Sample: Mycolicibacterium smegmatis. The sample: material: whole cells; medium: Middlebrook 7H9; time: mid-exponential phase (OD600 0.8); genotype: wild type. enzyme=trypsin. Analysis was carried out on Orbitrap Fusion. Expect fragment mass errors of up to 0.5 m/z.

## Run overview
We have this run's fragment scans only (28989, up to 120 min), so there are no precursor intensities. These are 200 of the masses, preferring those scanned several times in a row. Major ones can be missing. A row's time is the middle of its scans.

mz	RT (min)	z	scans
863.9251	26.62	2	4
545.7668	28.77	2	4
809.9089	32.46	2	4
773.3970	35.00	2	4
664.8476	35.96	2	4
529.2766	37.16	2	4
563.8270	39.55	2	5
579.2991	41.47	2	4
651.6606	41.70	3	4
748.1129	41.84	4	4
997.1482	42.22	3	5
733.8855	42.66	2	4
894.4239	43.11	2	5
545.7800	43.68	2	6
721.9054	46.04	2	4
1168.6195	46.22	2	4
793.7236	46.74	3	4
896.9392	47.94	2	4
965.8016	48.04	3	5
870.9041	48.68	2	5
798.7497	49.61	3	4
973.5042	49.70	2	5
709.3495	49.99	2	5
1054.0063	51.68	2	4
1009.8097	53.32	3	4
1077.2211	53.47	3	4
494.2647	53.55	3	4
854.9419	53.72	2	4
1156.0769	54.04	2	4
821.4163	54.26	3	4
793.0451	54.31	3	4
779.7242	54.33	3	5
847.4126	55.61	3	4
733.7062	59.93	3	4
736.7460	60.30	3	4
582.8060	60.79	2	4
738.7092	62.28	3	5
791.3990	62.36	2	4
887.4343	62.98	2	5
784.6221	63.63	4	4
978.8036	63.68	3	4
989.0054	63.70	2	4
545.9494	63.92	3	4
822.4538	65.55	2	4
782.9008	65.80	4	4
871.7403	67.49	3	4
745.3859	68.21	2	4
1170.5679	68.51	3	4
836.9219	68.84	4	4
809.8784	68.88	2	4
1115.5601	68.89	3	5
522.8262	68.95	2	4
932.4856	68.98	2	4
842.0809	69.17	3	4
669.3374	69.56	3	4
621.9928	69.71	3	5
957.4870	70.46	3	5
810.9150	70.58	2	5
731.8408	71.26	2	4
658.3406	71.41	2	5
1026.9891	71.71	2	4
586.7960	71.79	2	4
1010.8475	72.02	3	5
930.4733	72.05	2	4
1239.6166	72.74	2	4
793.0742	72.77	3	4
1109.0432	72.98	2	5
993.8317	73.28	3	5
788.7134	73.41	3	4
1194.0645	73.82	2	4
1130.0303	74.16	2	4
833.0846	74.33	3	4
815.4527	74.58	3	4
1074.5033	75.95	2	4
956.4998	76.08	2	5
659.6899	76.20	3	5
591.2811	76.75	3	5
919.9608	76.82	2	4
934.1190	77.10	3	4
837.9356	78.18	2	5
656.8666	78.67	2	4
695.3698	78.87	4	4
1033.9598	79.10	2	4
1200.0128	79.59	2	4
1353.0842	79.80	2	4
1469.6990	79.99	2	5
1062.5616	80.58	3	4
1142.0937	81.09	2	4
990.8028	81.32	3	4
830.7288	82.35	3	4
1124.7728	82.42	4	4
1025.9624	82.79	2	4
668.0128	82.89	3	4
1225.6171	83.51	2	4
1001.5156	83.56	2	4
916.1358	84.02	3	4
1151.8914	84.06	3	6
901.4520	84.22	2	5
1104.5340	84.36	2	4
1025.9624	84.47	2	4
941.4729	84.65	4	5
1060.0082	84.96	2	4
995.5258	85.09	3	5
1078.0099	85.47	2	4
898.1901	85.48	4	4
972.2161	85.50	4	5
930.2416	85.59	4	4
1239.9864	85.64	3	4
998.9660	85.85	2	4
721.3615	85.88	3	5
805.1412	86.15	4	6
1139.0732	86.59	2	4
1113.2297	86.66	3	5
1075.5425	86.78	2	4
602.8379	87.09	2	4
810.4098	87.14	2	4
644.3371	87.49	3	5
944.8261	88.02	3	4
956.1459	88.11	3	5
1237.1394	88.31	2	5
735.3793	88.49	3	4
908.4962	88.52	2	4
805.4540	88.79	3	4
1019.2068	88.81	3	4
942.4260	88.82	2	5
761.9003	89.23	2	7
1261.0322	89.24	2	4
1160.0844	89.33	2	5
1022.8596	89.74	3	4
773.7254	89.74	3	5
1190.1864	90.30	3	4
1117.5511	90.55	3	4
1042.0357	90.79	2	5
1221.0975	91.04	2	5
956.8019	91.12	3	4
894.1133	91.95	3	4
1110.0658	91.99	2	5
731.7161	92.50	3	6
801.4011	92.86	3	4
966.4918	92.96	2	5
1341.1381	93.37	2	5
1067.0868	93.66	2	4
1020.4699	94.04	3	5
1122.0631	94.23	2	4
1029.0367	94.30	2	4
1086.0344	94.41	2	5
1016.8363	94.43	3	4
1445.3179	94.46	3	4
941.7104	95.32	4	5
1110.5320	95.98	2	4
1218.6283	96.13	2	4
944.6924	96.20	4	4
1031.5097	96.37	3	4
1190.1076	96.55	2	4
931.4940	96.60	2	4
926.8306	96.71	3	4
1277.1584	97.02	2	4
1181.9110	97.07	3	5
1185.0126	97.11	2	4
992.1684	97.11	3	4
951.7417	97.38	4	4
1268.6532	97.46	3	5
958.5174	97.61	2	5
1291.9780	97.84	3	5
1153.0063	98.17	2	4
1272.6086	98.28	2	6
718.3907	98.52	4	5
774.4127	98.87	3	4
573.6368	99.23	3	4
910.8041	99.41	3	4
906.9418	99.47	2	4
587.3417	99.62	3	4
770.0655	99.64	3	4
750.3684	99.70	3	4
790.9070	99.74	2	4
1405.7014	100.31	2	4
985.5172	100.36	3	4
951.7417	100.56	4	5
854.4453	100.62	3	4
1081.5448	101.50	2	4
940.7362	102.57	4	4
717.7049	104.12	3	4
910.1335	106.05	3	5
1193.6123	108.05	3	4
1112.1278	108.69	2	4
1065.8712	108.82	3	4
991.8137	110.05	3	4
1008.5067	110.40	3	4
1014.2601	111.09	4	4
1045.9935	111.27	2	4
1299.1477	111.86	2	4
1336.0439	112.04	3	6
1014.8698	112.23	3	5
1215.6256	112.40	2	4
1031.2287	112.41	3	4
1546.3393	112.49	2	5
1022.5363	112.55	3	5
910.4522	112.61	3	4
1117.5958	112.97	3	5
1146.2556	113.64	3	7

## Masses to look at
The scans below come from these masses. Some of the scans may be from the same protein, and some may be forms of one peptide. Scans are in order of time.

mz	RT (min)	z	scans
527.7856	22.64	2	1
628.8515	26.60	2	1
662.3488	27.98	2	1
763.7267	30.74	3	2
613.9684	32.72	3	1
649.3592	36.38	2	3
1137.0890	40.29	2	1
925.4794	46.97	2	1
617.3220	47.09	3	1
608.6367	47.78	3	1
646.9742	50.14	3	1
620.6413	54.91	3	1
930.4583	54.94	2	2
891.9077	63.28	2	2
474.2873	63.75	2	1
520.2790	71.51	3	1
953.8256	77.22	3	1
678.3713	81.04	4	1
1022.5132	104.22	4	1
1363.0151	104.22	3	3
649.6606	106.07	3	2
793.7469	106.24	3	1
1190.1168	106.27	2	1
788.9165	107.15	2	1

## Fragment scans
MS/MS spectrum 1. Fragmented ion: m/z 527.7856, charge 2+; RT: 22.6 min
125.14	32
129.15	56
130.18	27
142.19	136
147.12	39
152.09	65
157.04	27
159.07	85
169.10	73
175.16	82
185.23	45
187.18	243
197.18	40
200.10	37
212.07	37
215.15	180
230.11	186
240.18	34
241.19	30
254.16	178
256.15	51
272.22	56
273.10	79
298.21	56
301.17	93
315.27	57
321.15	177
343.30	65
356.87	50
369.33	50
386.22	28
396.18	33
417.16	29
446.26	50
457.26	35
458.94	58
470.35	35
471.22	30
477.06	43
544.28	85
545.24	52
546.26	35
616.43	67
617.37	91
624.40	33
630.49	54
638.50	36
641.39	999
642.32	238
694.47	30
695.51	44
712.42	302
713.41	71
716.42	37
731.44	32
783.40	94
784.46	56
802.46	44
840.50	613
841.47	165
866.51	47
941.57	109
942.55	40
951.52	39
Labelled peaks: y(1) +R = 175.16 | y(5) = 457.26 | y(6) +S = 544.28 | y(7) +P = 641.39 | y(7)++ = 321.15 | y(8) +A = 712.42 | y(10) +GA = 840.50 | y(11) +T = 941.57 | b(2) +LT = 215.15 | b(4) +GA = 343.30 | y(7)-NH3 = 624.40 | y(8)-H2O = 694.47 | b(2)-H2O = 197.18 | b(5)-H2O = 396.18 | a(2) = 187.18 | a(4) = 315.27 | a(5) = 386.22 | b(3)-H2O or y(2)-H2O = 254.16 | b(10) or y(9) = 783.40 | y(7) 13C = 642.32 | y(8) 13C = 713.41 | y(10) 13C = 841.47 | y(11) 13C = 942.55
Proposed peptides:
* LTGAAPSGAGPR 0.98

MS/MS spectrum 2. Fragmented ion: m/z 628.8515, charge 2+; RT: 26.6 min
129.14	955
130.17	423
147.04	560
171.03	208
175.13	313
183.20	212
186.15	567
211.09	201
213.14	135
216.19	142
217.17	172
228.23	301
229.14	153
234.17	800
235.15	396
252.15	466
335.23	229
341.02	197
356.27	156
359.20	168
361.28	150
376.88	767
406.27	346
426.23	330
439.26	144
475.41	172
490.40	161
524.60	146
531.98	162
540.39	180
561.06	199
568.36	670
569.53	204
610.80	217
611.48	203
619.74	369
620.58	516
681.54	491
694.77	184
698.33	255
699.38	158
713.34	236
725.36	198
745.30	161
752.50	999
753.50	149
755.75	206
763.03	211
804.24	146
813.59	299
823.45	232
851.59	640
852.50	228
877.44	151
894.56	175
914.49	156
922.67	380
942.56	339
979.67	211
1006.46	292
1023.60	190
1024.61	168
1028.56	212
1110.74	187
Labelled peaks: y(1) +K = 147.04 | y(2) +S = 234.17 | y(3) +T = 335.23 | y(4) +A = 406.27 | b(2) +RA = 228.23 | b(4) +GA = 356.27 | b(6) +PD = 568.36 | b(7) +L = 681.54 | b(8) +A = 752.50 | b(8)++ = 376.88 | b(9) +V = 851.59 | b(10) +A = 922.67 | b(11) +T = 1023.60 | b(12) +S = 1110.74 | y(2)-H2O = 216.19 | y(2)-NH3 = 217.17 | a(1) = 129.14 | a(6) = 540.39 | a(10) = 894.56 | prec-H2O++ = 619.74 | b(6) 13C = 569.53 | b(8) 13C = 753.50 | b(9) 13C = 852.50
Proposed peptides:
* RAGAPDLAVATSK 0.99

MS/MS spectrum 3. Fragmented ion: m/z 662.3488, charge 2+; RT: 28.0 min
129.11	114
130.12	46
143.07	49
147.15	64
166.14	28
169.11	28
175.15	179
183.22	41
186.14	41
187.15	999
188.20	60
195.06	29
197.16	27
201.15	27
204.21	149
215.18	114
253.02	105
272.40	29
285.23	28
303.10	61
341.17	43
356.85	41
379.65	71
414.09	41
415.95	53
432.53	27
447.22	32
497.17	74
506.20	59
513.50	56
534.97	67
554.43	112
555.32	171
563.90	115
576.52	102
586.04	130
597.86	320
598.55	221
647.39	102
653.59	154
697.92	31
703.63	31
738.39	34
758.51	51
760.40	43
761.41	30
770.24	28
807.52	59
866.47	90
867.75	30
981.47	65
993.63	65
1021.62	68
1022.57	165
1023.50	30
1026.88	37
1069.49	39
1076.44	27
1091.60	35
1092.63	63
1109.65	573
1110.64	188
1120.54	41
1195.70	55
Labelled peaks: y(1) +K = 147.15 | y(2) +G = 204.21 | y(7) = 866.47 | y(9) +GV = 1022.57 | y(10) +S = 1109.65 | y(10)++ = 555.32 | b(2) +TI = 215.18 | b(9) = 1021.62 | b(10) +V = 1120.54 | y(1)-H2O = 129.11 | y(2)-H2O = 186.14 | y(10)-H2O = 1091.60 | b(2)-H2O = 197.16 | b(4)-H2O = 341.17 | b(7)-NH3 = 760.40 | a(2) = 187.15 | prec-H2O++ = 653.59 | y(9) 13C = 1023.50 | y(10) 13C = 1110.64
Proposed peptides:
* TISGVYRDEVGK 0.99

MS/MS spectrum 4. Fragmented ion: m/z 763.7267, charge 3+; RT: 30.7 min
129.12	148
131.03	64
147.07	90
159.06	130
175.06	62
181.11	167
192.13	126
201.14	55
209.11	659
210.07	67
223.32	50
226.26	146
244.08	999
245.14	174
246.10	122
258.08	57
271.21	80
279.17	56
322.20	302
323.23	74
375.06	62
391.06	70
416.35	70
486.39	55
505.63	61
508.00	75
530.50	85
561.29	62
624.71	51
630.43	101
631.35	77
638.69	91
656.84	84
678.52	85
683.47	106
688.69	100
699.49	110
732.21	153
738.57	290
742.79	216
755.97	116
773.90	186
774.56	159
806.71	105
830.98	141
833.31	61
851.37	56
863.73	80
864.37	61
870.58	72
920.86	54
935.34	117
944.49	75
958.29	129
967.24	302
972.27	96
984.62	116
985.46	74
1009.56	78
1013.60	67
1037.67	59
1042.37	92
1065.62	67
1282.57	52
Labelled peaks: y(1) +K = 147.07 | y(2) +P = 244.08 | y(6) = 630.43 | y(10) = 1013.60 | y(16)++ = 806.71 | y(19)++ +KEV = 984.62 | y(19)+++ = 656.84 | b(2) +AH = 209.11 | b(3) +I = 322.20 | b(6) +KEV = 678.52 | b(12)++ = 638.69 | b(14)++ +AQ = 738.57 | b(15)++ +A = 773.90 | b(19)++ = 967.24 | y(1)-H2O = 129.12 | b(5)-H2O = 561.29 | a(2) = 181.11
Proposed peptides:
* AHIKEVAEHGGM(ox)AQAISEGIPK 0.99

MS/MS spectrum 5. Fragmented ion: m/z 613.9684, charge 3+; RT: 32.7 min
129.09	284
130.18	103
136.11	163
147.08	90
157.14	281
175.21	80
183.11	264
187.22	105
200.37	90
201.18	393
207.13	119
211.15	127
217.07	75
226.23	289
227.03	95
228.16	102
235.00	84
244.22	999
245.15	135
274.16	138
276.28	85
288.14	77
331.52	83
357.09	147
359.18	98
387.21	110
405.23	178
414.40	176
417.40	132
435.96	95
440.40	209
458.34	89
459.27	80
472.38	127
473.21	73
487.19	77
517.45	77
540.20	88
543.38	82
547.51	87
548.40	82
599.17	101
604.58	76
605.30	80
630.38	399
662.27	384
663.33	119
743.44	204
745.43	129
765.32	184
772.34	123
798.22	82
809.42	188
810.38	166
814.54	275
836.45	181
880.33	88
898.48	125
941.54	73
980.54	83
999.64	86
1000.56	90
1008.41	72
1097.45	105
Compared with scan 4, the neutral mass is about 449.27 Da lighter. The peaks in common include that scan's y(1), y(2) and y(6).
Labelled peaks: y(1) +K = 147.08 | y(2) +P = 244.22 | y(5) +EGI = 543.38 | y(6) +S = 630.38 | y(7) +I = 743.44 | y(8) +A = 814.54 | b(9) = 898.48 | b(11) +QA = 1097.45 | y(1)-H2O = 129.09 | y(2)-H2O = 226.23 | b(2)-H2O = 211.15 | b(6)-H2O = 605.30 | b(7)-H2O = 662.27 | b(8)-H2O = 809.42 | b(10)-H2O = 1008.41 | a(2) = 201.18 | y(4) or b(8)++ = 414.40 | b(7)-H2O 13C = 663.33
Proposed peptides:
* EVAEHGGM(ox)AQAISEGIPK 0.98

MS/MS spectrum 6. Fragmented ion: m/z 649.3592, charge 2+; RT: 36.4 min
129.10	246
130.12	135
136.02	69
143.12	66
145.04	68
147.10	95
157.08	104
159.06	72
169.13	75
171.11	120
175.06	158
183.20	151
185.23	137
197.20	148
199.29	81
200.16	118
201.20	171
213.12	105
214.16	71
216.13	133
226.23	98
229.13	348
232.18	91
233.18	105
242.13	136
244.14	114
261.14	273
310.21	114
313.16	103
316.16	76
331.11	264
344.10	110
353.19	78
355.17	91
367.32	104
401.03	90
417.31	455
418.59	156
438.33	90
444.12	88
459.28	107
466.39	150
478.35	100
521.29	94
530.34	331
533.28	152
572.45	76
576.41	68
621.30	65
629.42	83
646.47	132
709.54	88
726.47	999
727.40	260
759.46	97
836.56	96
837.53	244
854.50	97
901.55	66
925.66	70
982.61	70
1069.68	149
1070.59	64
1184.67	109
Labelled peaks: y(1) +K = 147.10 | y(2) +N = 261.14 | y(4) +GV = 417.31 | y(5) +I = 530.34 | y(6) +V = 629.42 | y(7) +P = 726.47 | y(8) +Q = 854.50 | y(9) +A = 925.66 | y(10) +G = 982.61 | y(11) +S = 1069.68 | y(12) +D = 1184.67 | b(2) +ID = 229.13 | b(3) +S = 316.16 | b(5) +GA = 444.12 | b(6) +Q = 572.45 | y(1)-H2O = 129.10 | y(2)-NH3 = 244.14 | y(8)-NH3 = 837.53 | b(4)-H2O = 355.17 | a(2) = 201.20 | y(7) 13C = 727.40 | y(11) 13C = 1070.59
Proposed peptides:
* IDSGAQPVIGVNK 0.99

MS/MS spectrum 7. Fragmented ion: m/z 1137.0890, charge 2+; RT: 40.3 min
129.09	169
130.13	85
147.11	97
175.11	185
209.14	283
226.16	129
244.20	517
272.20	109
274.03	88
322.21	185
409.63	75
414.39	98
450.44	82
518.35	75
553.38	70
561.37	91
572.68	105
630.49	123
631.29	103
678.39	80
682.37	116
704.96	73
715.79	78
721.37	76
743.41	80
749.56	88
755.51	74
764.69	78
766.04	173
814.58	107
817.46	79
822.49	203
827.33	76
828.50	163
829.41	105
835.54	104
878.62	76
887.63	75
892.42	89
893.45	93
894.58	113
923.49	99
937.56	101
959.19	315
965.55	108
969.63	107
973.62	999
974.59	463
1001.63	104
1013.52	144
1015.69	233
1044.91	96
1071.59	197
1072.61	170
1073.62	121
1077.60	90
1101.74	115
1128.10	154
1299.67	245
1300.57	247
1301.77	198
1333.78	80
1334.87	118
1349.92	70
Compared with scan 4, the neutral mass is about 15.99 Da lighter. Recurring here: that scan's b(2), b(3), b(6), y(1), y(2), y(6) and y(10). Shifted by that mass, divided by the ion's charge: scan 4's b(15)++ to 766.04, b(19)++ to 959.19.
Labelled peaks: y(1) +K = 147.11 | y(2) +P = 244.20 | y(4) +GI = 414.39 | y(6) +SE = 630.49 | y(7) +I = 743.41 | y(8) +A = 814.58 | y(10) +AQ = 1013.52 | y(21)++ = 1101.74 | b(2) +AH = 209.14 | b(3) +I = 322.21 | b(4) +K = 450.44 | b(6) +EV = 678.39 | b(7) +A = 749.56 | b(8) +E = 878.62 | b(10) +HG = 1072.61 | b(15)++ = 766.04 | b(16)++ +I = 822.49 | b(19)++ +SEG = 959.19 | y(1)-H2O = 129.09 | y(2)-H2O = 226.16 | b(5)-H2O = 561.37 | b(9) or b(20)++ = 1015.69 | prec-H2O++ = 1128.10 | b(10) 13C = 1073.62
Proposed peptides:
* AHIKEVAEHGGMAQAISEGIPK 0.99

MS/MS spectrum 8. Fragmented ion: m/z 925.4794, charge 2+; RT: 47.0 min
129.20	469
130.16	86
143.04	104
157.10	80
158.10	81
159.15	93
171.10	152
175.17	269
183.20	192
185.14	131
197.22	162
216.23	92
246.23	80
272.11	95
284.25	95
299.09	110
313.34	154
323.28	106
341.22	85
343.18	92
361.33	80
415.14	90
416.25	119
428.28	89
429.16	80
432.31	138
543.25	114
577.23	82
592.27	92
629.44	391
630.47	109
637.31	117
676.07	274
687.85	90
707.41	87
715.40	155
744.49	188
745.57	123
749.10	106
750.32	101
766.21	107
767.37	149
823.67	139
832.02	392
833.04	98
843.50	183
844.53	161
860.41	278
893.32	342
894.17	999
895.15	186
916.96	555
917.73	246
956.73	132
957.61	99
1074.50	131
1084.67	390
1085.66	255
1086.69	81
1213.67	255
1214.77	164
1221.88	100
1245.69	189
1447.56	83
Labelled peaks: y(1) +R = 175.17 | y(2) +A = 246.23 | y(6) = 629.44 | y(7) +D = 744.49 | y(8) +V = 843.50 | y(9) +L = 956.73 | y(11) +GA = 1084.67 | y(12) +E = 1213.67 | y(13)++ +H = 676.07 | b(2) +AV = 171.10 | b(6) = 637.31 | y(1)-H2O = 157.10 | y(1)-NH3 = 158.10 | y(4)-NH3 = 428.28 | prec-H2O++ = 916.96 | y(6) 13C = 630.47 | y(9) 13C = 957.61 | y(11) 13C = 1085.66 | y(12) 13C = 1214.77
Proposed peptides:
* AVQSNHEGALVDAIQAAR 0.99

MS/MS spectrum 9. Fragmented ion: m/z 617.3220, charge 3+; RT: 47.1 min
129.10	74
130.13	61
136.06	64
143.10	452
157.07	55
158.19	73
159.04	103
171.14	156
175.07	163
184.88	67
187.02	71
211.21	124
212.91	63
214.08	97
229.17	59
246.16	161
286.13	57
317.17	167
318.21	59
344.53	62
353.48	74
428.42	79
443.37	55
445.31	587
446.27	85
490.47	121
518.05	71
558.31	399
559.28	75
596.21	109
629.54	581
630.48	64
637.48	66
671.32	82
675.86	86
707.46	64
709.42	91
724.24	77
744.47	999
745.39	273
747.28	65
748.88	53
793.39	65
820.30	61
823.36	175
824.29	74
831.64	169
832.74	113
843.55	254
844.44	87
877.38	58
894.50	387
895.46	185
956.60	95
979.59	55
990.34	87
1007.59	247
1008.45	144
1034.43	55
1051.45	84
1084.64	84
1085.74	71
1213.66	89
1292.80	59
The same neutral mass as scan 8, at another charge and at about the same time. Recurring here: that scan's y(2), y(6), y(7), y(8), y(9), y(11), y(12) and y(13)++.
Labelled peaks: y(1) +R = 175.07 | y(2) +A = 246.16 | y(3) +A = 317.17 | y(4) +Q = 445.31 | y(5) +I = 558.31 | y(6) +A = 629.54 | y(7) +D = 744.47 | y(8) +V = 843.55 | y(9) +L = 956.60 | y(11) +GA = 1084.64 | y(12) +E = 1213.66 | y(13)++ +H = 675.86 | b(2) +AV = 171.14 | b(6) = 637.48 | b(8) +EG = 823.36 | b(9) +A = 894.50 | b(10) +L = 1007.59 | b(13) +VDA = 1292.80 | y(1)-H2O = 157.07 | y(1)-NH3 = 158.19 | y(2)-NH3 = 229.17 | y(16)-H2O++ = 831.64 | b(9)-NH3 = 877.38 | a(2) = 143.10 | y(4) 13C = 446.27 | y(5) 13C = 559.28 | y(6) 13C = 630.48 | y(7) 13C = 745.39 | b(8) 13C = 824.29 | y(8) 13C = 844.44 | b(9) 13C = 895.46 | b(10) 13C = 1008.45 | y(11) 13C = 1085.74
Proposed peptides:
* AVQSNHEGALVDAIQAAR 0.99

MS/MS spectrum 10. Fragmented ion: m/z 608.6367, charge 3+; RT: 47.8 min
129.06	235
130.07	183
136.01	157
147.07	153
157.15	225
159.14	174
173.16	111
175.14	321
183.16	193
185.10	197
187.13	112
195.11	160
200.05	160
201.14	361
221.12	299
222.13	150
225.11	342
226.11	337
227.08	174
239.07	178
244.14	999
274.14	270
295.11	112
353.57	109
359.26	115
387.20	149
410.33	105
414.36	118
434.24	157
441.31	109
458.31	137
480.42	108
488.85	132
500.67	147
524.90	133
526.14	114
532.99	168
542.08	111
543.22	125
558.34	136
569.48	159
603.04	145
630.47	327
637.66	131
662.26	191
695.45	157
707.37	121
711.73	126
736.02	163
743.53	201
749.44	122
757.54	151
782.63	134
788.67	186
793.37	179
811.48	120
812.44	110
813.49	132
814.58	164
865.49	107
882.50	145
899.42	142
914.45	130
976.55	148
Against scan 5, the neutral mass is about 16.00 Da lighter. Shared peaks include that scan's y(1), y(2), y(5), y(6), y(7) and y(8). Shifted by that mass: scan 5's b(9) to 882.50.
Labelled peaks: y(1) +K = 147.07 | y(2) +P = 244.14 | y(4) +GI = 414.36 | y(5) +E = 543.22 | y(6) +S = 630.47 | y(7) +I = 743.53 | y(8) +A = 814.58 | b(8) = 811.48 | b(9) +A = 882.50 | b(8)-H2O = 793.37 | a(2) = 201.14 | prec-H2O+++ = 603.04
Proposed peptides:
* EVAEHGGMAQAISEGIPK 0.85
* EAVEHGGMAQAISEGIPK 0.15
Two adjacent residues could be the other way round.

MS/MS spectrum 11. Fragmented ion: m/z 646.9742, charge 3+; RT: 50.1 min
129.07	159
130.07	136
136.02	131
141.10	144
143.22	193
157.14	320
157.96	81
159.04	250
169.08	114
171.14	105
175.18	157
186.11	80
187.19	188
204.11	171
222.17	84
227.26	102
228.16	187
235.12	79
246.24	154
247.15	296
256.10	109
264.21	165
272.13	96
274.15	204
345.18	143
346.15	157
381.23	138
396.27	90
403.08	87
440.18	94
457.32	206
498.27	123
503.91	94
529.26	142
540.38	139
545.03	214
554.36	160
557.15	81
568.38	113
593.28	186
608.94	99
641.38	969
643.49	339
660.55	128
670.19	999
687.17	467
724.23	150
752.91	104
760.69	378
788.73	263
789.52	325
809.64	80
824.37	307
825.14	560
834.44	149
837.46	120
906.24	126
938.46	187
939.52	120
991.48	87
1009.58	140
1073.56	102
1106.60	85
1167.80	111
Labelled peaks: y(1) +R = 175.18 | y(4) +FYR = 641.38 | y(7)++ +SNA = 457.32 | y(10)++ +AAE = 593.28 | y(11)++ +T = 643.49 | y(12)++ +S = 687.17 | y(13)++ +F = 760.69 | y(14)++ +G = 788.73 | y(15)++ +A = 824.37 | y(16)++ +Y = 906.24 | y(1)-H2O = 157.14 | b(2)-H2O = 274.15 | b(3)-H2O = 345.18 | b(3)-NH3 = 346.15 | b(4)-NH3 = 403.08 | a(2) = 264.21 | b(11)++ or y(9)++ = 557.15 | imm. Y = 136.02
Proposed peptides:
* QYAGFSTAAESNAFYRR 0.99

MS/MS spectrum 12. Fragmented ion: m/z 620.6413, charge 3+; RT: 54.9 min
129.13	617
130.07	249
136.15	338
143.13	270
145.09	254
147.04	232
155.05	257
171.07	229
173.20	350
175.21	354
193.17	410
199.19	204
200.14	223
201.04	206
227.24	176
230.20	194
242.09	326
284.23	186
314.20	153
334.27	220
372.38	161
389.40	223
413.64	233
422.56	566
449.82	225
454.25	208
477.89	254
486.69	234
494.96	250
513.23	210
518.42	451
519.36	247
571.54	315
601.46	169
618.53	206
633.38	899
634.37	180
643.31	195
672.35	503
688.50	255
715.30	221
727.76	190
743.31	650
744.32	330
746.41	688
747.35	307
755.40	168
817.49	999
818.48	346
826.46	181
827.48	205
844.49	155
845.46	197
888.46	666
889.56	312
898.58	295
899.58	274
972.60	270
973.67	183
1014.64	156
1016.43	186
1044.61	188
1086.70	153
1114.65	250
Labelled peaks: y(1) +R = 175.21 | y(3) +LT = 389.40 | y(4) +E = 518.42 | y(5) +D = 633.38 | y(6) +L = 746.41 | y(7) +A = 817.49 | y(8) +A = 888.46 | b(6) = 672.35 | b(7) +A = 743.31 | b(7)++ = 372.38 | b(8) +T = 844.49 | b(8)++ = 422.56 | b(9) +Q = 972.60 | b(9)++ = 486.69 | b(11) +AA = 1114.65 | b(4)-H2O = 454.25 | b(8)-H2O = 826.46 | b(9)-H2O++ = 477.89 | a(2) = 173.20 | y(5) 13C = 634.37 | b(7) 13C = 744.32 | y(6) 13C = 747.35 | y(7) 13C = 818.48 | y(8) 13C = 889.56 | b(9) 13C = 973.67
Proposed peptides:
* AERDEAATQAALDELTR 0.99

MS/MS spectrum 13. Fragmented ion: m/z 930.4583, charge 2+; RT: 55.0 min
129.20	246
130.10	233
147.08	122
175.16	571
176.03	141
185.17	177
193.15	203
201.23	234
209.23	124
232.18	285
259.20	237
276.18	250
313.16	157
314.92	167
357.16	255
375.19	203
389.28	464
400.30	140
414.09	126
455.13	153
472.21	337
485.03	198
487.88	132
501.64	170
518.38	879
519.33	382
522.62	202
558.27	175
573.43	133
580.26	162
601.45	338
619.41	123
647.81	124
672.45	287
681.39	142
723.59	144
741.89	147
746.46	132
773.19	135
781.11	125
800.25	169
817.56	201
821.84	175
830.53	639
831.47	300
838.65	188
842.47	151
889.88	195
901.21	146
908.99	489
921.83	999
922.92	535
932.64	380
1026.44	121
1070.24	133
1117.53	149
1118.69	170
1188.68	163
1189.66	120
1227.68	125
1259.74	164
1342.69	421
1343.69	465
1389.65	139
Same neutral mass as scan 12, in a different charge state and at about the same time. The peaks in common include that scan's b(6), y(1), y(3), y(4), y(6) and y(7).
Labelled peaks: y(1) +R = 175.16 | y(2) +T = 276.18 | y(3) +L = 389.28 | y(4) +E = 518.38 | y(6) +LD = 746.46 | y(7) +A = 817.56 | y(10) +TQA = 1117.53 | y(11) +A = 1188.68 | y(12) +A = 1259.74 | y(15)++ +RDE = 830.53 | b(2) +AE = 201.23 | b(3) +R = 357.16 | b(4) +D = 472.21 | b(5) +E = 601.45 | b(6) +A = 672.45 | b(12) = 1227.68 | b(13) +D = 1342.69 | y(2)-NH3 = 259.20 | b(10)-NH3 = 1026.44 | prec-H2O++ = 921.83 | y(4) 13C = 519.33 | y(11) 13C = 1189.66
Proposed peptides:
* AERDEAATQAALDELTR 0.99

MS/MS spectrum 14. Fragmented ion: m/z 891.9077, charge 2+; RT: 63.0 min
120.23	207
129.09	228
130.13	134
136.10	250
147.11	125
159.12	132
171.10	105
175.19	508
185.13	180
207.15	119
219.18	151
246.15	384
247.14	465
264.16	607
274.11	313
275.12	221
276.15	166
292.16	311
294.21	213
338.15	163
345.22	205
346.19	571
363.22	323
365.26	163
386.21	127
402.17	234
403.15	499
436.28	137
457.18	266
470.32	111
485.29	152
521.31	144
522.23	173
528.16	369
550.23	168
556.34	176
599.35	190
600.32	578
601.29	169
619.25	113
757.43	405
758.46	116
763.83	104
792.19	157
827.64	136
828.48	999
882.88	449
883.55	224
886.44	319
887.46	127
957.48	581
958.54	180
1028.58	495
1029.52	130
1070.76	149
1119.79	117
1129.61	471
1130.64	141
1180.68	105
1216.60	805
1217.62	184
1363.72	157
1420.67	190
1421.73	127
Labelled peaks: y(1) +R = 175.19 | y(2) +Y = 338.15 | y(3) +F = 485.29 | y(4) +A = 556.34 | y(6) +SN = 757.43 | y(7) +E = 886.44 | y(8) +A = 957.48 | y(9) +A = 1028.58 | y(10) +T = 1129.61 | y(11) +S = 1216.60 | y(12) +F = 1363.72 | y(13) +G = 1420.67 | b(2) +QY = 292.16 | b(3) +A = 363.22 | b(2)-H2O = 274.11 | b(3)-H2O = 345.22 | b(3)-NH3 = 346.19 | b(4)-H2O = 402.17 | b(4)-NH3 = 403.15 | b(5)-NH3 = 550.23 | a(2) = 264.16 | prec-H2O++ = 882.88 | imm. F = 120.23 | imm. Y = 136.10 | y(6) 13C = 758.46 | y(7) 13C = 887.46 | y(8) 13C = 958.54 | y(9) 13C = 1029.52 | y(10) 13C = 1130.64 | y(11) 13C = 1217.62 | y(13) 13C = 1421.73
Proposed peptides:
* QYAGFSTAAESNAFYR 0.99

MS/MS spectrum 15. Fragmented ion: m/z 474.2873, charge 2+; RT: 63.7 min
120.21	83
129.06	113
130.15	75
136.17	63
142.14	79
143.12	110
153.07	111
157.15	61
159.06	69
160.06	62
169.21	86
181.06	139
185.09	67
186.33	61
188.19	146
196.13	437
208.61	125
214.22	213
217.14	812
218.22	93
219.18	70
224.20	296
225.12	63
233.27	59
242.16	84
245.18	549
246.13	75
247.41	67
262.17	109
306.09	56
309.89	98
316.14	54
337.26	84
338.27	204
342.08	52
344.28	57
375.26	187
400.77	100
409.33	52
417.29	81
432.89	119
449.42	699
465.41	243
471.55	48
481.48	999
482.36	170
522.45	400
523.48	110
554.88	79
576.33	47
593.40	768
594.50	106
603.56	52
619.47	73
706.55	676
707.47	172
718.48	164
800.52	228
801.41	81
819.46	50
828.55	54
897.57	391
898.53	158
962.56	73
Labelled peaks: y(2) +SR = 262.17 | y(3) +I = 375.26 | y(4) +F = 522.45 | y(5) +A = 593.40 | y(6) +I = 706.55 | y(7) +L = 819.46 | b(2) +QL = 242.16 | y(1)-H2O = 157.15 | y(2)-NH3 = 245.18 | y(5)-NH3 = 576.33 | b(2)-H2O = 224.20 | b(3)-H2O = 337.26 | b(3)-NH3 = 338.27 | b(4)-NH3 = 409.33 | a(2) = 214.22 | prec-H2O++ = 465.41 | imm. F = 120.21 | y(4) 13C = 523.48 | y(5) 13C = 594.50 | y(6) 13C = 707.47
Proposed peptides:
* QLIAFISR 0.99

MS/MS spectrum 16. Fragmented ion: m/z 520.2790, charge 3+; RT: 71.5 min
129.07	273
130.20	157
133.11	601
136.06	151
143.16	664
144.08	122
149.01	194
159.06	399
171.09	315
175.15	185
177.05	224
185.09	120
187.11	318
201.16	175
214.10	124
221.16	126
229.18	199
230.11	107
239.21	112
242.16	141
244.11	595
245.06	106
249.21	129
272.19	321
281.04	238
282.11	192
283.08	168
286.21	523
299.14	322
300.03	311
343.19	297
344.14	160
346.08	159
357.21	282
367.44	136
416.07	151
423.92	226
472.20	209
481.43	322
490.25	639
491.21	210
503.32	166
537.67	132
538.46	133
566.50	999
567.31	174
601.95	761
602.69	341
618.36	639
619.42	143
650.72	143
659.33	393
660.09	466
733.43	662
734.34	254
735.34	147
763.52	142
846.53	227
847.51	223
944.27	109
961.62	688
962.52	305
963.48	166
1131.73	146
Labelled peaks: y(1) +R = 175.15 | y(2) +P = 272.19 | y(3) +A = 343.19 | y(4) +F = 490.25 | y(5) +K = 618.36 | y(6) +D = 733.43 | y(6)++ = 367.44 | y(7) +I = 846.53 | y(7)++ = 423.92 | y(8) +D = 961.62 | y(8)++ = 481.43 | y(9)++ +L = 537.67 | y(10) +G = 1131.73 | y(10)++ = 566.50 | y(11)++ +A = 601.95 | y(12)++ +D = 659.33 | b(2) +AG = 129.07 | b(3) +L = 242.16 | b(4) +D = 357.21 | a(3) = 214.10 | y(4) 13C = 491.21 | y(5) 13C = 619.42 | y(6) 13C = 734.34 | y(8) 13C = 962.52
Proposed peptides:
* AGLDAGLDIDKFAPR 0.99

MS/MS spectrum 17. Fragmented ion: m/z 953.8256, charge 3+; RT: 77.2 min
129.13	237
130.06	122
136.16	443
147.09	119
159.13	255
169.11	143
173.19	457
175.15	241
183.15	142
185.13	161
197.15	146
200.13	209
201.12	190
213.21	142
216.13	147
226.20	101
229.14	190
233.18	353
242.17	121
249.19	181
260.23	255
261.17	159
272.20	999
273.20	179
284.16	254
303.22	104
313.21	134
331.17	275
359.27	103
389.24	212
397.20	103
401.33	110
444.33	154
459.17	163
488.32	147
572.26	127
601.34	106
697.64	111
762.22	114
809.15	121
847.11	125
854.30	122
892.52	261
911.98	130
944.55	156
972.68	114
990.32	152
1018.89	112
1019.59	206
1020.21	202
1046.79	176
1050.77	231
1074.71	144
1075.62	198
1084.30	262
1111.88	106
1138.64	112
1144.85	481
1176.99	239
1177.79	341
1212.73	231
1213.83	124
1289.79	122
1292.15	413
Relative to scan 6, this peptide measures about 1561.75 Da heavier. Shared peaks include that scan's b(2), b(5), b(6) and y(1).
Labelled peaks: y(1) +K = 147.09 | y(2) +L = 260.23 | y(3) +V = 359.27 | y(4) +E = 488.32 | y(5) +I = 601.34 | y(9) = 1075.62 | y(11) +VD = 1289.79 | y(15)++ = 911.98 | y(17)++ +GV = 990.32 | y(18)++ +I = 1046.79 | y(20)++ +PV = 1144.85 | b(2) +ID = 229.14 | b(5) +SGA = 444.33 | b(6) +Q = 572.26 | y(1)-H2O = 129.13 | y(2)-H2O = 242.17 | b(11)-H2O = 1019.59 | b(22)-H2O++ = 1177.79 | imm. Y = 136.16
Proposed peptides:
* IDSGAQPVIGVNKYQVDEDTEIEVLK 0.99

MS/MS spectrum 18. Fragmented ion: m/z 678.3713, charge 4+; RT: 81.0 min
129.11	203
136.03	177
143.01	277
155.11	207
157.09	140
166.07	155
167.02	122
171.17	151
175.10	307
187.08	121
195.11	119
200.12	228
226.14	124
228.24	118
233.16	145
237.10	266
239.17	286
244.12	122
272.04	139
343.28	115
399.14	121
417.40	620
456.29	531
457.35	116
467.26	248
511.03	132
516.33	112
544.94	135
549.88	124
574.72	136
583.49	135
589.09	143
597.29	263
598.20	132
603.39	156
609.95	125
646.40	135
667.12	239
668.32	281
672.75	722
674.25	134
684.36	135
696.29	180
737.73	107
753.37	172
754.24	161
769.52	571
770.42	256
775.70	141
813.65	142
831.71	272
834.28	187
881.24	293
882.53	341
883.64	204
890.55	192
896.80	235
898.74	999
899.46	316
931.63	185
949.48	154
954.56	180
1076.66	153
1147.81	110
Labelled peaks: y(1) +R = 175.10 | y(4) +PAL = 456.29 | y(6) +LV = 668.32 | y(7) +T = 769.52 | y(8) +L = 882.53 | y(10) +GH = 1076.66 | y(11) +A = 1147.81 | y(15)++ = 753.37 | y(17)++ +GV = 831.71 | y(18)++ +V = 881.24 | b(2) +QA = 200.12 | b(12)++ = 603.39 | y(1)-H2O = 157.09 | b(7)-H2O = 696.29 | b(8)-NH3 = 834.28 | y(4) 13C = 457.35 | y(7) 13C = 770.42 | y(8) 13C = 883.64
Proposed peptides:
* QAADNDVHVVGVSSLAAGHLTLVPALR 0.99

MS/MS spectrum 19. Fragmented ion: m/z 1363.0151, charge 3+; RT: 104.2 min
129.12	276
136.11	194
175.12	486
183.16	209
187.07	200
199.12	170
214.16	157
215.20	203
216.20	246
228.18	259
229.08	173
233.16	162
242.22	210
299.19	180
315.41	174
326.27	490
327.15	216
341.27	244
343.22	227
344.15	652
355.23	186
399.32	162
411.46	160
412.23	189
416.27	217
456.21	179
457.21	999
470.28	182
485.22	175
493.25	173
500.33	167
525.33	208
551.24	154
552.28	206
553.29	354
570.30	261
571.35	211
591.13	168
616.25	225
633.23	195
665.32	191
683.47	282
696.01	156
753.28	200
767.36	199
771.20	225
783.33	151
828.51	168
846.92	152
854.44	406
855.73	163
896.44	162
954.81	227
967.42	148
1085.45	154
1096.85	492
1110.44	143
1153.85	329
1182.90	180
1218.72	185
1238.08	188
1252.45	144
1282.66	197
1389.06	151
Labelled peaks: y(1) +R = 175.12 | y(5) = 616.25 | y(6) +H = 753.28 | y(7) +T = 854.44 | y(8) +L = 967.42 | y(10) +EW = 1282.66 | y(18)++ = 1096.85 | y(19)++ +D = 1153.85 | b(2) +NT = 216.20 | b(3) +Q = 344.15 | b(4) +L = 457.21 | b(5) +L = 570.30 | b(6) +L = 683.47 | b(2)-NH3 = 199.12 | b(5)-H2O = 552.28 | b(5)-NH3 = 553.29 | y(4)-H2O or b(8)++ = 470.28 | imm. Y = 136.11
Proposed peptides:
* NTQLLLQQESGTTRPIDPWGGSYYVEWLTHQLAER 0.90

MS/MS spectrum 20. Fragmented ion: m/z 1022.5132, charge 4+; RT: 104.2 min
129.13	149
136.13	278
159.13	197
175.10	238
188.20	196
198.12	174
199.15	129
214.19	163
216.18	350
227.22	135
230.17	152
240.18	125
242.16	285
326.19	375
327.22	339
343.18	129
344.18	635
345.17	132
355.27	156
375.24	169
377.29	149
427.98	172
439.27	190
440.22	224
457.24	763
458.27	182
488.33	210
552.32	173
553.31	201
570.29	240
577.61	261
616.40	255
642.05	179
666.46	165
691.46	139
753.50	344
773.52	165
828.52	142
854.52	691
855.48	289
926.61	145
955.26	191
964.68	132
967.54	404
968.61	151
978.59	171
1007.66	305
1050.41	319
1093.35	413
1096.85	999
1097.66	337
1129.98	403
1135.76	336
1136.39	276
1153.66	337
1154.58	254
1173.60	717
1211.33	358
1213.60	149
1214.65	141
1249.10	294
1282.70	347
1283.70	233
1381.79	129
Same neutral mass as scan 19, in a different charge state and at about the same time. The peaks in common include scan 19's b(5), y(1), y(5), y(6), y(7), y(8), y(10) and y(18)++.
Labelled peaks: y(1) +R = 175.10 | y(3) +AE = 375.24 | y(4) +L = 488.33 | y(5) +Q = 616.40 | y(6) +H = 753.50 | y(6)++ = 377.29 | y(7) +T = 854.52 | y(7)++ = 427.98 | y(8) +L = 967.54 | y(9) +W = 1153.66 | y(9)++ = 577.61 | y(10) +E = 1282.70 | y(10)++ = 642.05 | y(11) +V = 1381.79 | y(11)++ = 691.46 | y(15)++ = 926.61 | y(16)++ +G = 955.26 | y(18)++ +PW = 1096.85 | y(27)+++ = 1050.41 | y(28)+++ +Q = 1093.35 | y(29)+++ +Q = 1135.76 | y(30)+++ +L = 1173.60 | b(2) +NT = 216.18 | b(3) +Q = 344.18 | b(4) +L = 457.24 | b(5) +L = 570.29 | b(2)-H2O = 198.12 | b(3)-H2O = 326.19 | b(4)-H2O = 439.27 | b(4)-NH3 = 440.22 | b(5)-H2O = 552.32 | b(5)-NH3 = 553.31 | b(6)-NH3 = 666.46 | a(2) or y(3)++ = 188.20 | imm. Y = 136.13 | imm. W = 159.13 | b(4) 13C = 458.27 | y(7) 13C = 855.48 | y(8) 13C = 968.61 | y(9) 13C = 1154.58 | y(10) 13C = 1283.70
Proposed peptides:
* NTQLLLQQESGTTRPIDPWGGSYYVEWLTHQLAER 0.99

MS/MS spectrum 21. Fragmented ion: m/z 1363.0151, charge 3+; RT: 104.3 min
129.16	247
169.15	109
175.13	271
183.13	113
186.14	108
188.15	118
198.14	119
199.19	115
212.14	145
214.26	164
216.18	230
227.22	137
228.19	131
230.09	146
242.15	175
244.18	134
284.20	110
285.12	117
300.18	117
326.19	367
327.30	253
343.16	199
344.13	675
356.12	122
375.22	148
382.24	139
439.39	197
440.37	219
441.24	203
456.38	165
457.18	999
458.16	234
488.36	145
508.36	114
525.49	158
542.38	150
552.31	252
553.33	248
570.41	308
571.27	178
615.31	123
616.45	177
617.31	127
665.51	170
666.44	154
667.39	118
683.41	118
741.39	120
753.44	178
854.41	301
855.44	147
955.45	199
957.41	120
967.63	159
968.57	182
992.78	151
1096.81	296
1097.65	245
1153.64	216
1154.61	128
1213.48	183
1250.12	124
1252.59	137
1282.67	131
Same precursor as scan 19 and at about the same time. The peaks in common include scan 19's b(6), y(1), y(5), y(6), y(7), y(8), y(10) and y(18)++.
Labelled peaks: y(1) +R = 175.13 | y(3) +AE = 375.22 | y(4) +L = 488.36 | y(5) +Q = 616.45 | y(6) +H = 753.44 | y(7) +T = 854.41 | y(8) +L = 967.63 | y(9) +W = 1153.64 | y(10) +E = 1282.67 | y(18)++ = 1096.81 | b(2) +NT = 216.18 | b(3) +Q = 344.13 | b(4) +L = 457.18 | b(5) +L = 570.41 | b(6) +L = 683.41 | b(2)-H2O = 198.14 | b(3)-H2O = 326.19 | b(5)-H2O = 552.31 | b(6)-H2O = 665.51 | a(5) = 542.38 | a(2) or y(3)++ = 188.15 | b(4) 13C = 458.16 | y(7) 13C = 855.44 | y(9) 13C = 1154.61
Proposed peptides:
* NTQLLLQQESGTTRPIDPWGGSYYVEWLTHQLAER 0.90

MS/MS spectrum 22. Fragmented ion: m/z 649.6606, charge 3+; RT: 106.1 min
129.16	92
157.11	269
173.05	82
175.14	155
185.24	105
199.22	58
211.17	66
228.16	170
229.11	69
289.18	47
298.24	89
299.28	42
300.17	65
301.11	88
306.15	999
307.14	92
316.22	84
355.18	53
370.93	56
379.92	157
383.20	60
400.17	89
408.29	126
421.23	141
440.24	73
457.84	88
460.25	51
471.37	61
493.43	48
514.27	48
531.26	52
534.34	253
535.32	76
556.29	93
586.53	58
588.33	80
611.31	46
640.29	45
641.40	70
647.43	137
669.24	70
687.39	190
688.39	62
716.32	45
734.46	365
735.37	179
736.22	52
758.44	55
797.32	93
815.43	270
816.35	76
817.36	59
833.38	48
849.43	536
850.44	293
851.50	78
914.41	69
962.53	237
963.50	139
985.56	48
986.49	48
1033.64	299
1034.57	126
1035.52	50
Labelled peaks: y(1) +R = 175.14 | y(2) +M = 306.15 | y(3) +D = 421.23 | y(4) +L = 534.34 | y(5) +I = 647.43 | y(6) +S = 734.46 | y(7) +D = 849.43 | y(8) +I = 962.53 | y(9) +A = 1033.64 | b(2) +VQ = 228.16 | b(4) +GD = 400.17 | b(6) +VG = 556.29 | b(7) +M = 687.39 | b(8) +A = 758.44 | b(8)++ = 379.92 | b(9) +G = 815.43 | b(9)++ = 408.29 | b(10) +V = 914.41 | b(10)++ = 457.84 | b(11) +A = 985.56 | b(11)++ = 493.43 | y(1)-H2O = 157.11 | y(2)-NH3 = 289.18 | b(4)-NH3 = 383.20 | y(4) 13C = 535.32 | b(7) 13C = 688.39 | y(6) 13C = 735.37 | b(9) 13C = 816.35 | y(7) 13C = 850.44 | y(8) 13C = 963.50 | y(9) 13C = 1034.57
Proposed peptides:
* VQGDVGMAGVAIDSILDMR 0.99

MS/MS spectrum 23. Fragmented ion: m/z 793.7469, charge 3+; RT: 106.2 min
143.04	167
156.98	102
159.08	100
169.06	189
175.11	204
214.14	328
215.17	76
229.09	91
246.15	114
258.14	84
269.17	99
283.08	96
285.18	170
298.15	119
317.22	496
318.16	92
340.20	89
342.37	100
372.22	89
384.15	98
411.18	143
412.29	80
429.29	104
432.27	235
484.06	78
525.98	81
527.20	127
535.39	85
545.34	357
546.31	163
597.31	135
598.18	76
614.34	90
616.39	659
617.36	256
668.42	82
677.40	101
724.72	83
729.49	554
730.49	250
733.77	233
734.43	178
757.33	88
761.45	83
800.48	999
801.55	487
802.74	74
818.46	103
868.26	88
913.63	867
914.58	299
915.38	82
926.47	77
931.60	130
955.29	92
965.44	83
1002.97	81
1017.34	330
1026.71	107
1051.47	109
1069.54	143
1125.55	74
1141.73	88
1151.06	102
Labelled peaks: y(1) +R = 175.11 | y(2) +A = 246.15 | y(3) +A = 317.22 | y(3)++ = 159.08 | y(4) +D = 432.27 | y(5) +I = 545.34 | y(6) +A = 616.39 | y(7) +L = 729.49 | y(8) +A = 800.48 | y(9) +L = 913.63 | y(10) +L = 1026.71 | b(2) +AA = 143.04 | b(3) +A = 214.14 | b(4) +A = 285.18 | b(5) +S = 372.22 | b(6) +G = 429.29 | b(8) +PA = 597.31 | b(12) = 955.29 | b(14) +LG = 1125.55 | b(16)++ +NN = 677.40 | b(6)-H2O = 411.18 | b(13)-H2O++ = 525.98 | b(16)-H2O++ = 668.42 | y(5) 13C = 546.31 | y(6) 13C = 617.36 | y(7) 13C = 730.49 | y(8) 13C = 801.55 | y(9) 13C = 914.58
Proposed peptides:
* AAAASGPAGEDGLGNNLLALAIDAAR 0.99

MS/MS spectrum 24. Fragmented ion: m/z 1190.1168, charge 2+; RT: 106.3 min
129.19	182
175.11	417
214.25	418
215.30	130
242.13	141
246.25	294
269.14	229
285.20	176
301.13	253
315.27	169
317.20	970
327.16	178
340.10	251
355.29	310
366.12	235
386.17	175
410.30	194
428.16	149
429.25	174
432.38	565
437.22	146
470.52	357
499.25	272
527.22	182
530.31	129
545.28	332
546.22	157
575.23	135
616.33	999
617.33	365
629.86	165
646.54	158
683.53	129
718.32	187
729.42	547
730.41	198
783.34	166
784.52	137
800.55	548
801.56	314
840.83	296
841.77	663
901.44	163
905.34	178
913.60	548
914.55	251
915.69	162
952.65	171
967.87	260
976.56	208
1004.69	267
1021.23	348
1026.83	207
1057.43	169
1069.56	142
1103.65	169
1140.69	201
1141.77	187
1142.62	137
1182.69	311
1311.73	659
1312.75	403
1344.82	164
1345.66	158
The same neutral mass as scan 23, at another charge and at about the same time. Recurring here: scan 23's y(2), y(3), y(4), y(5), y(6), y(7), y(8) and y(9).
Labelled peaks: y(1) +R = 175.11 | y(2) +A = 246.25 | y(3) +A = 317.20 | y(4) +D = 432.38 | y(5) +I = 545.28 | y(6) +A = 616.33 | y(7) +L = 729.42 | y(8) +A = 800.55 | y(9) +L = 913.60 | y(11) +NL = 1140.69 | y(13) +GN = 1311.73 | y(21)++ = 1004.69 | b(3) +AAA = 214.25 | b(4) +A = 285.20 | b(6) +SG = 429.25 | b(10) = 783.34 | y(5)-H2O = 527.22 | y(5) 13C = 546.22 | y(6) 13C = 617.33 | y(7) 13C = 730.41 | y(8) 13C = 801.56 | y(9) 13C = 914.55 | y(13) 13C = 1312.75
Proposed peptides:
* AAAASGPAGEDGLGNNLLALAIDAAR 0.99

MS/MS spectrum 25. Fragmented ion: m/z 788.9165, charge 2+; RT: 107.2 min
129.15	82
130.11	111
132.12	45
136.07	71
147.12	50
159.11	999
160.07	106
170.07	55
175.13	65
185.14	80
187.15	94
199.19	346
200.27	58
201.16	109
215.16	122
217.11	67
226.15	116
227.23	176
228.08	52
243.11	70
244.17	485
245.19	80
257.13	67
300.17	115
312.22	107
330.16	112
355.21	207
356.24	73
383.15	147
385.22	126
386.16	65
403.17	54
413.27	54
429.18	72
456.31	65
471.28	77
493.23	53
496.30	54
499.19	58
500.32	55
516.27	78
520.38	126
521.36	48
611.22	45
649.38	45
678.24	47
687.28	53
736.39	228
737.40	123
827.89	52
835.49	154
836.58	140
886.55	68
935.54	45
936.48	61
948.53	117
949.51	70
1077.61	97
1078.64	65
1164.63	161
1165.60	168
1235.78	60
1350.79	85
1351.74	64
Labelled peaks: y(1) +K = 147.12 | y(2) +P = 244.17 | y(4) +FE = 520.38 | y(5) +E = 649.38 | y(6) +S = 736.39 | y(7) +V = 835.49 | y(8) +L = 948.53 | y(9) +E = 1077.61 | y(10) +S = 1164.63 | y(11) +W = 1350.79 | b(2) +LL = 227.23 | b(3) +W = 413.27 | b(4) +S = 500.32 | y(1)-H2O = 129.15 | y(1)-NH3 = 130.11 | y(2)-H2O = 226.15 | y(3)-H2O = 355.21 | a(2) = 199.19 | a(3) = 385.22 | imm. W = 159.11 | y(4) 13C = 521.36 | y(6) 13C = 737.40 | y(8) 13C = 949.51 | y(9) 13C = 1078.64 | y(11) 13C = 1351.74
Proposed peptides:
* LLWSELVSEFEPK 0.99

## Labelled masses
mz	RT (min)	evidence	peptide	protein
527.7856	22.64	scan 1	LTGAAPSGAGPR	Exopolyphosphatase 1 (I7G2R8)
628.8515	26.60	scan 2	RAGAPDLAVATSK	Exopolyphosphatase 1 (I7G2R8)
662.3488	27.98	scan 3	TISGVYRDEVGK	Probable methylmalonyl-CoA mutase large subunit (A0QX36)
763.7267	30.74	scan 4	AHIKEVAEHGGM(ox)AQAISEGIPK	Probable methylmalonyl-CoA mutase large subunit (A0QX36)
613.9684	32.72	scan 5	EVAEHGGM(ox)AQAISEGIPK	Probable methylmalonyl-CoA mutase large subunit (A0QX36)
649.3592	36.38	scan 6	IDSGAQPVIGVNK	Probable methylmalonyl-CoA mutase large subunit (A0QX36)
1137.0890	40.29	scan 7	AHIKEVAEHGGMAQAISEGIPK	Probable methylmalonyl-CoA mutase large subunit (A0QX36)
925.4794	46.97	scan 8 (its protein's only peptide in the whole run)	AVQSNHEGALVDAIQAAR	aroQ (rests on one peptide)
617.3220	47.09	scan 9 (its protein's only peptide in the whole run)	AVQSNHEGALVDAIQAAR	aroQ (rests on one peptide)
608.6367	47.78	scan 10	EVAEHGGMAQAISEGIPK	Probable methylmalonyl-CoA mutase large subunit (A0QX36)
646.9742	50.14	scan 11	QYAGFSTAAESNAFYRR	Probable methylmalonyl-CoA mutase large subunit (A0QX36)
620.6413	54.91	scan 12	AERDEAATQAALDELTR	Probable methylmalonyl-CoA mutase large subunit (A0QX36)
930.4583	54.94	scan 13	AERDEAATQAALDELTR	Probable methylmalonyl-CoA mutase large subunit (A0QX36)
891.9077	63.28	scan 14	QYAGFSTAAESNAFYR	Probable methylmalonyl-CoA mutase large subunit (A0QX36)
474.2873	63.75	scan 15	QLIAFISR	Exopolyphosphatase 1 (I7G2R8)
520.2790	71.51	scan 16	AGLDAGLDIDKFAPR	Probable methylmalonyl-CoA mutase large subunit (A0QX36)
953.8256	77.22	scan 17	IDSGAQPVIGVNKYQVDEDTEIEVLK	Probable methylmalonyl-CoA mutase large subunit (A0QX36)
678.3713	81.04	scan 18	QAADNDVHVVGVSSLAAGHLTLVPALR	Probable methylmalonyl-CoA mutase large subunit (A0QX36)
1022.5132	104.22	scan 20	NTQLLLQQESGTTRPIDPWGGSYYVEWLTHQLAER	Probable methylmalonyl-CoA mutase large subunit (A0QX36)
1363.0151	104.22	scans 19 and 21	NTQLLLQQESGTTRPIDPWGGSYYVEWLTHQLAER	Probable methylmalonyl-CoA mutase large subunit (A0QX36)
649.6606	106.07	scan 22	VQGDVGMAGVAIDSILDMR	Probable methylmalonyl-CoA mutase large subunit (A0QX36)
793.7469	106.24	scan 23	AAAASGPAGEDGLGNNLLALAIDAAR	Probable methylmalonyl-CoA mutase large subunit (A0QX36)
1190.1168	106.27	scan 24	AAAASGPAGEDGLGNNLLALAIDAAR	Probable methylmalonyl-CoA mutase large subunit (A0QX36)
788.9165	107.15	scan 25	LLWSELVSEFEPK	Probable methylmalonyl-CoA mutase large subunit (A0QX36)

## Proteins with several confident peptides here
- Scans 1, 2 and 15: 3 peptides of Exopolyphosphatase 1 (MSMEI_0916, I7G2R8). These scans cover residues 199-211, 219-230 and 242-249 of its 323 residues.
- Scans 3, 4, 5, 6, 7, 10, 11, 12, 13, 14, 16, 17, 18, 19, 20, 21, 22, 23, 24 and 25: 14 peptides of Probable methylmalonyl-CoA mutase large subunit (MSMEG_3159, A0QX36). These scans cover residues 105-121, 149-167, 286-300, 323-335, 402-436, 439-460, 474-499, 518-560, 585-596 and 663-689 of its 751 residues.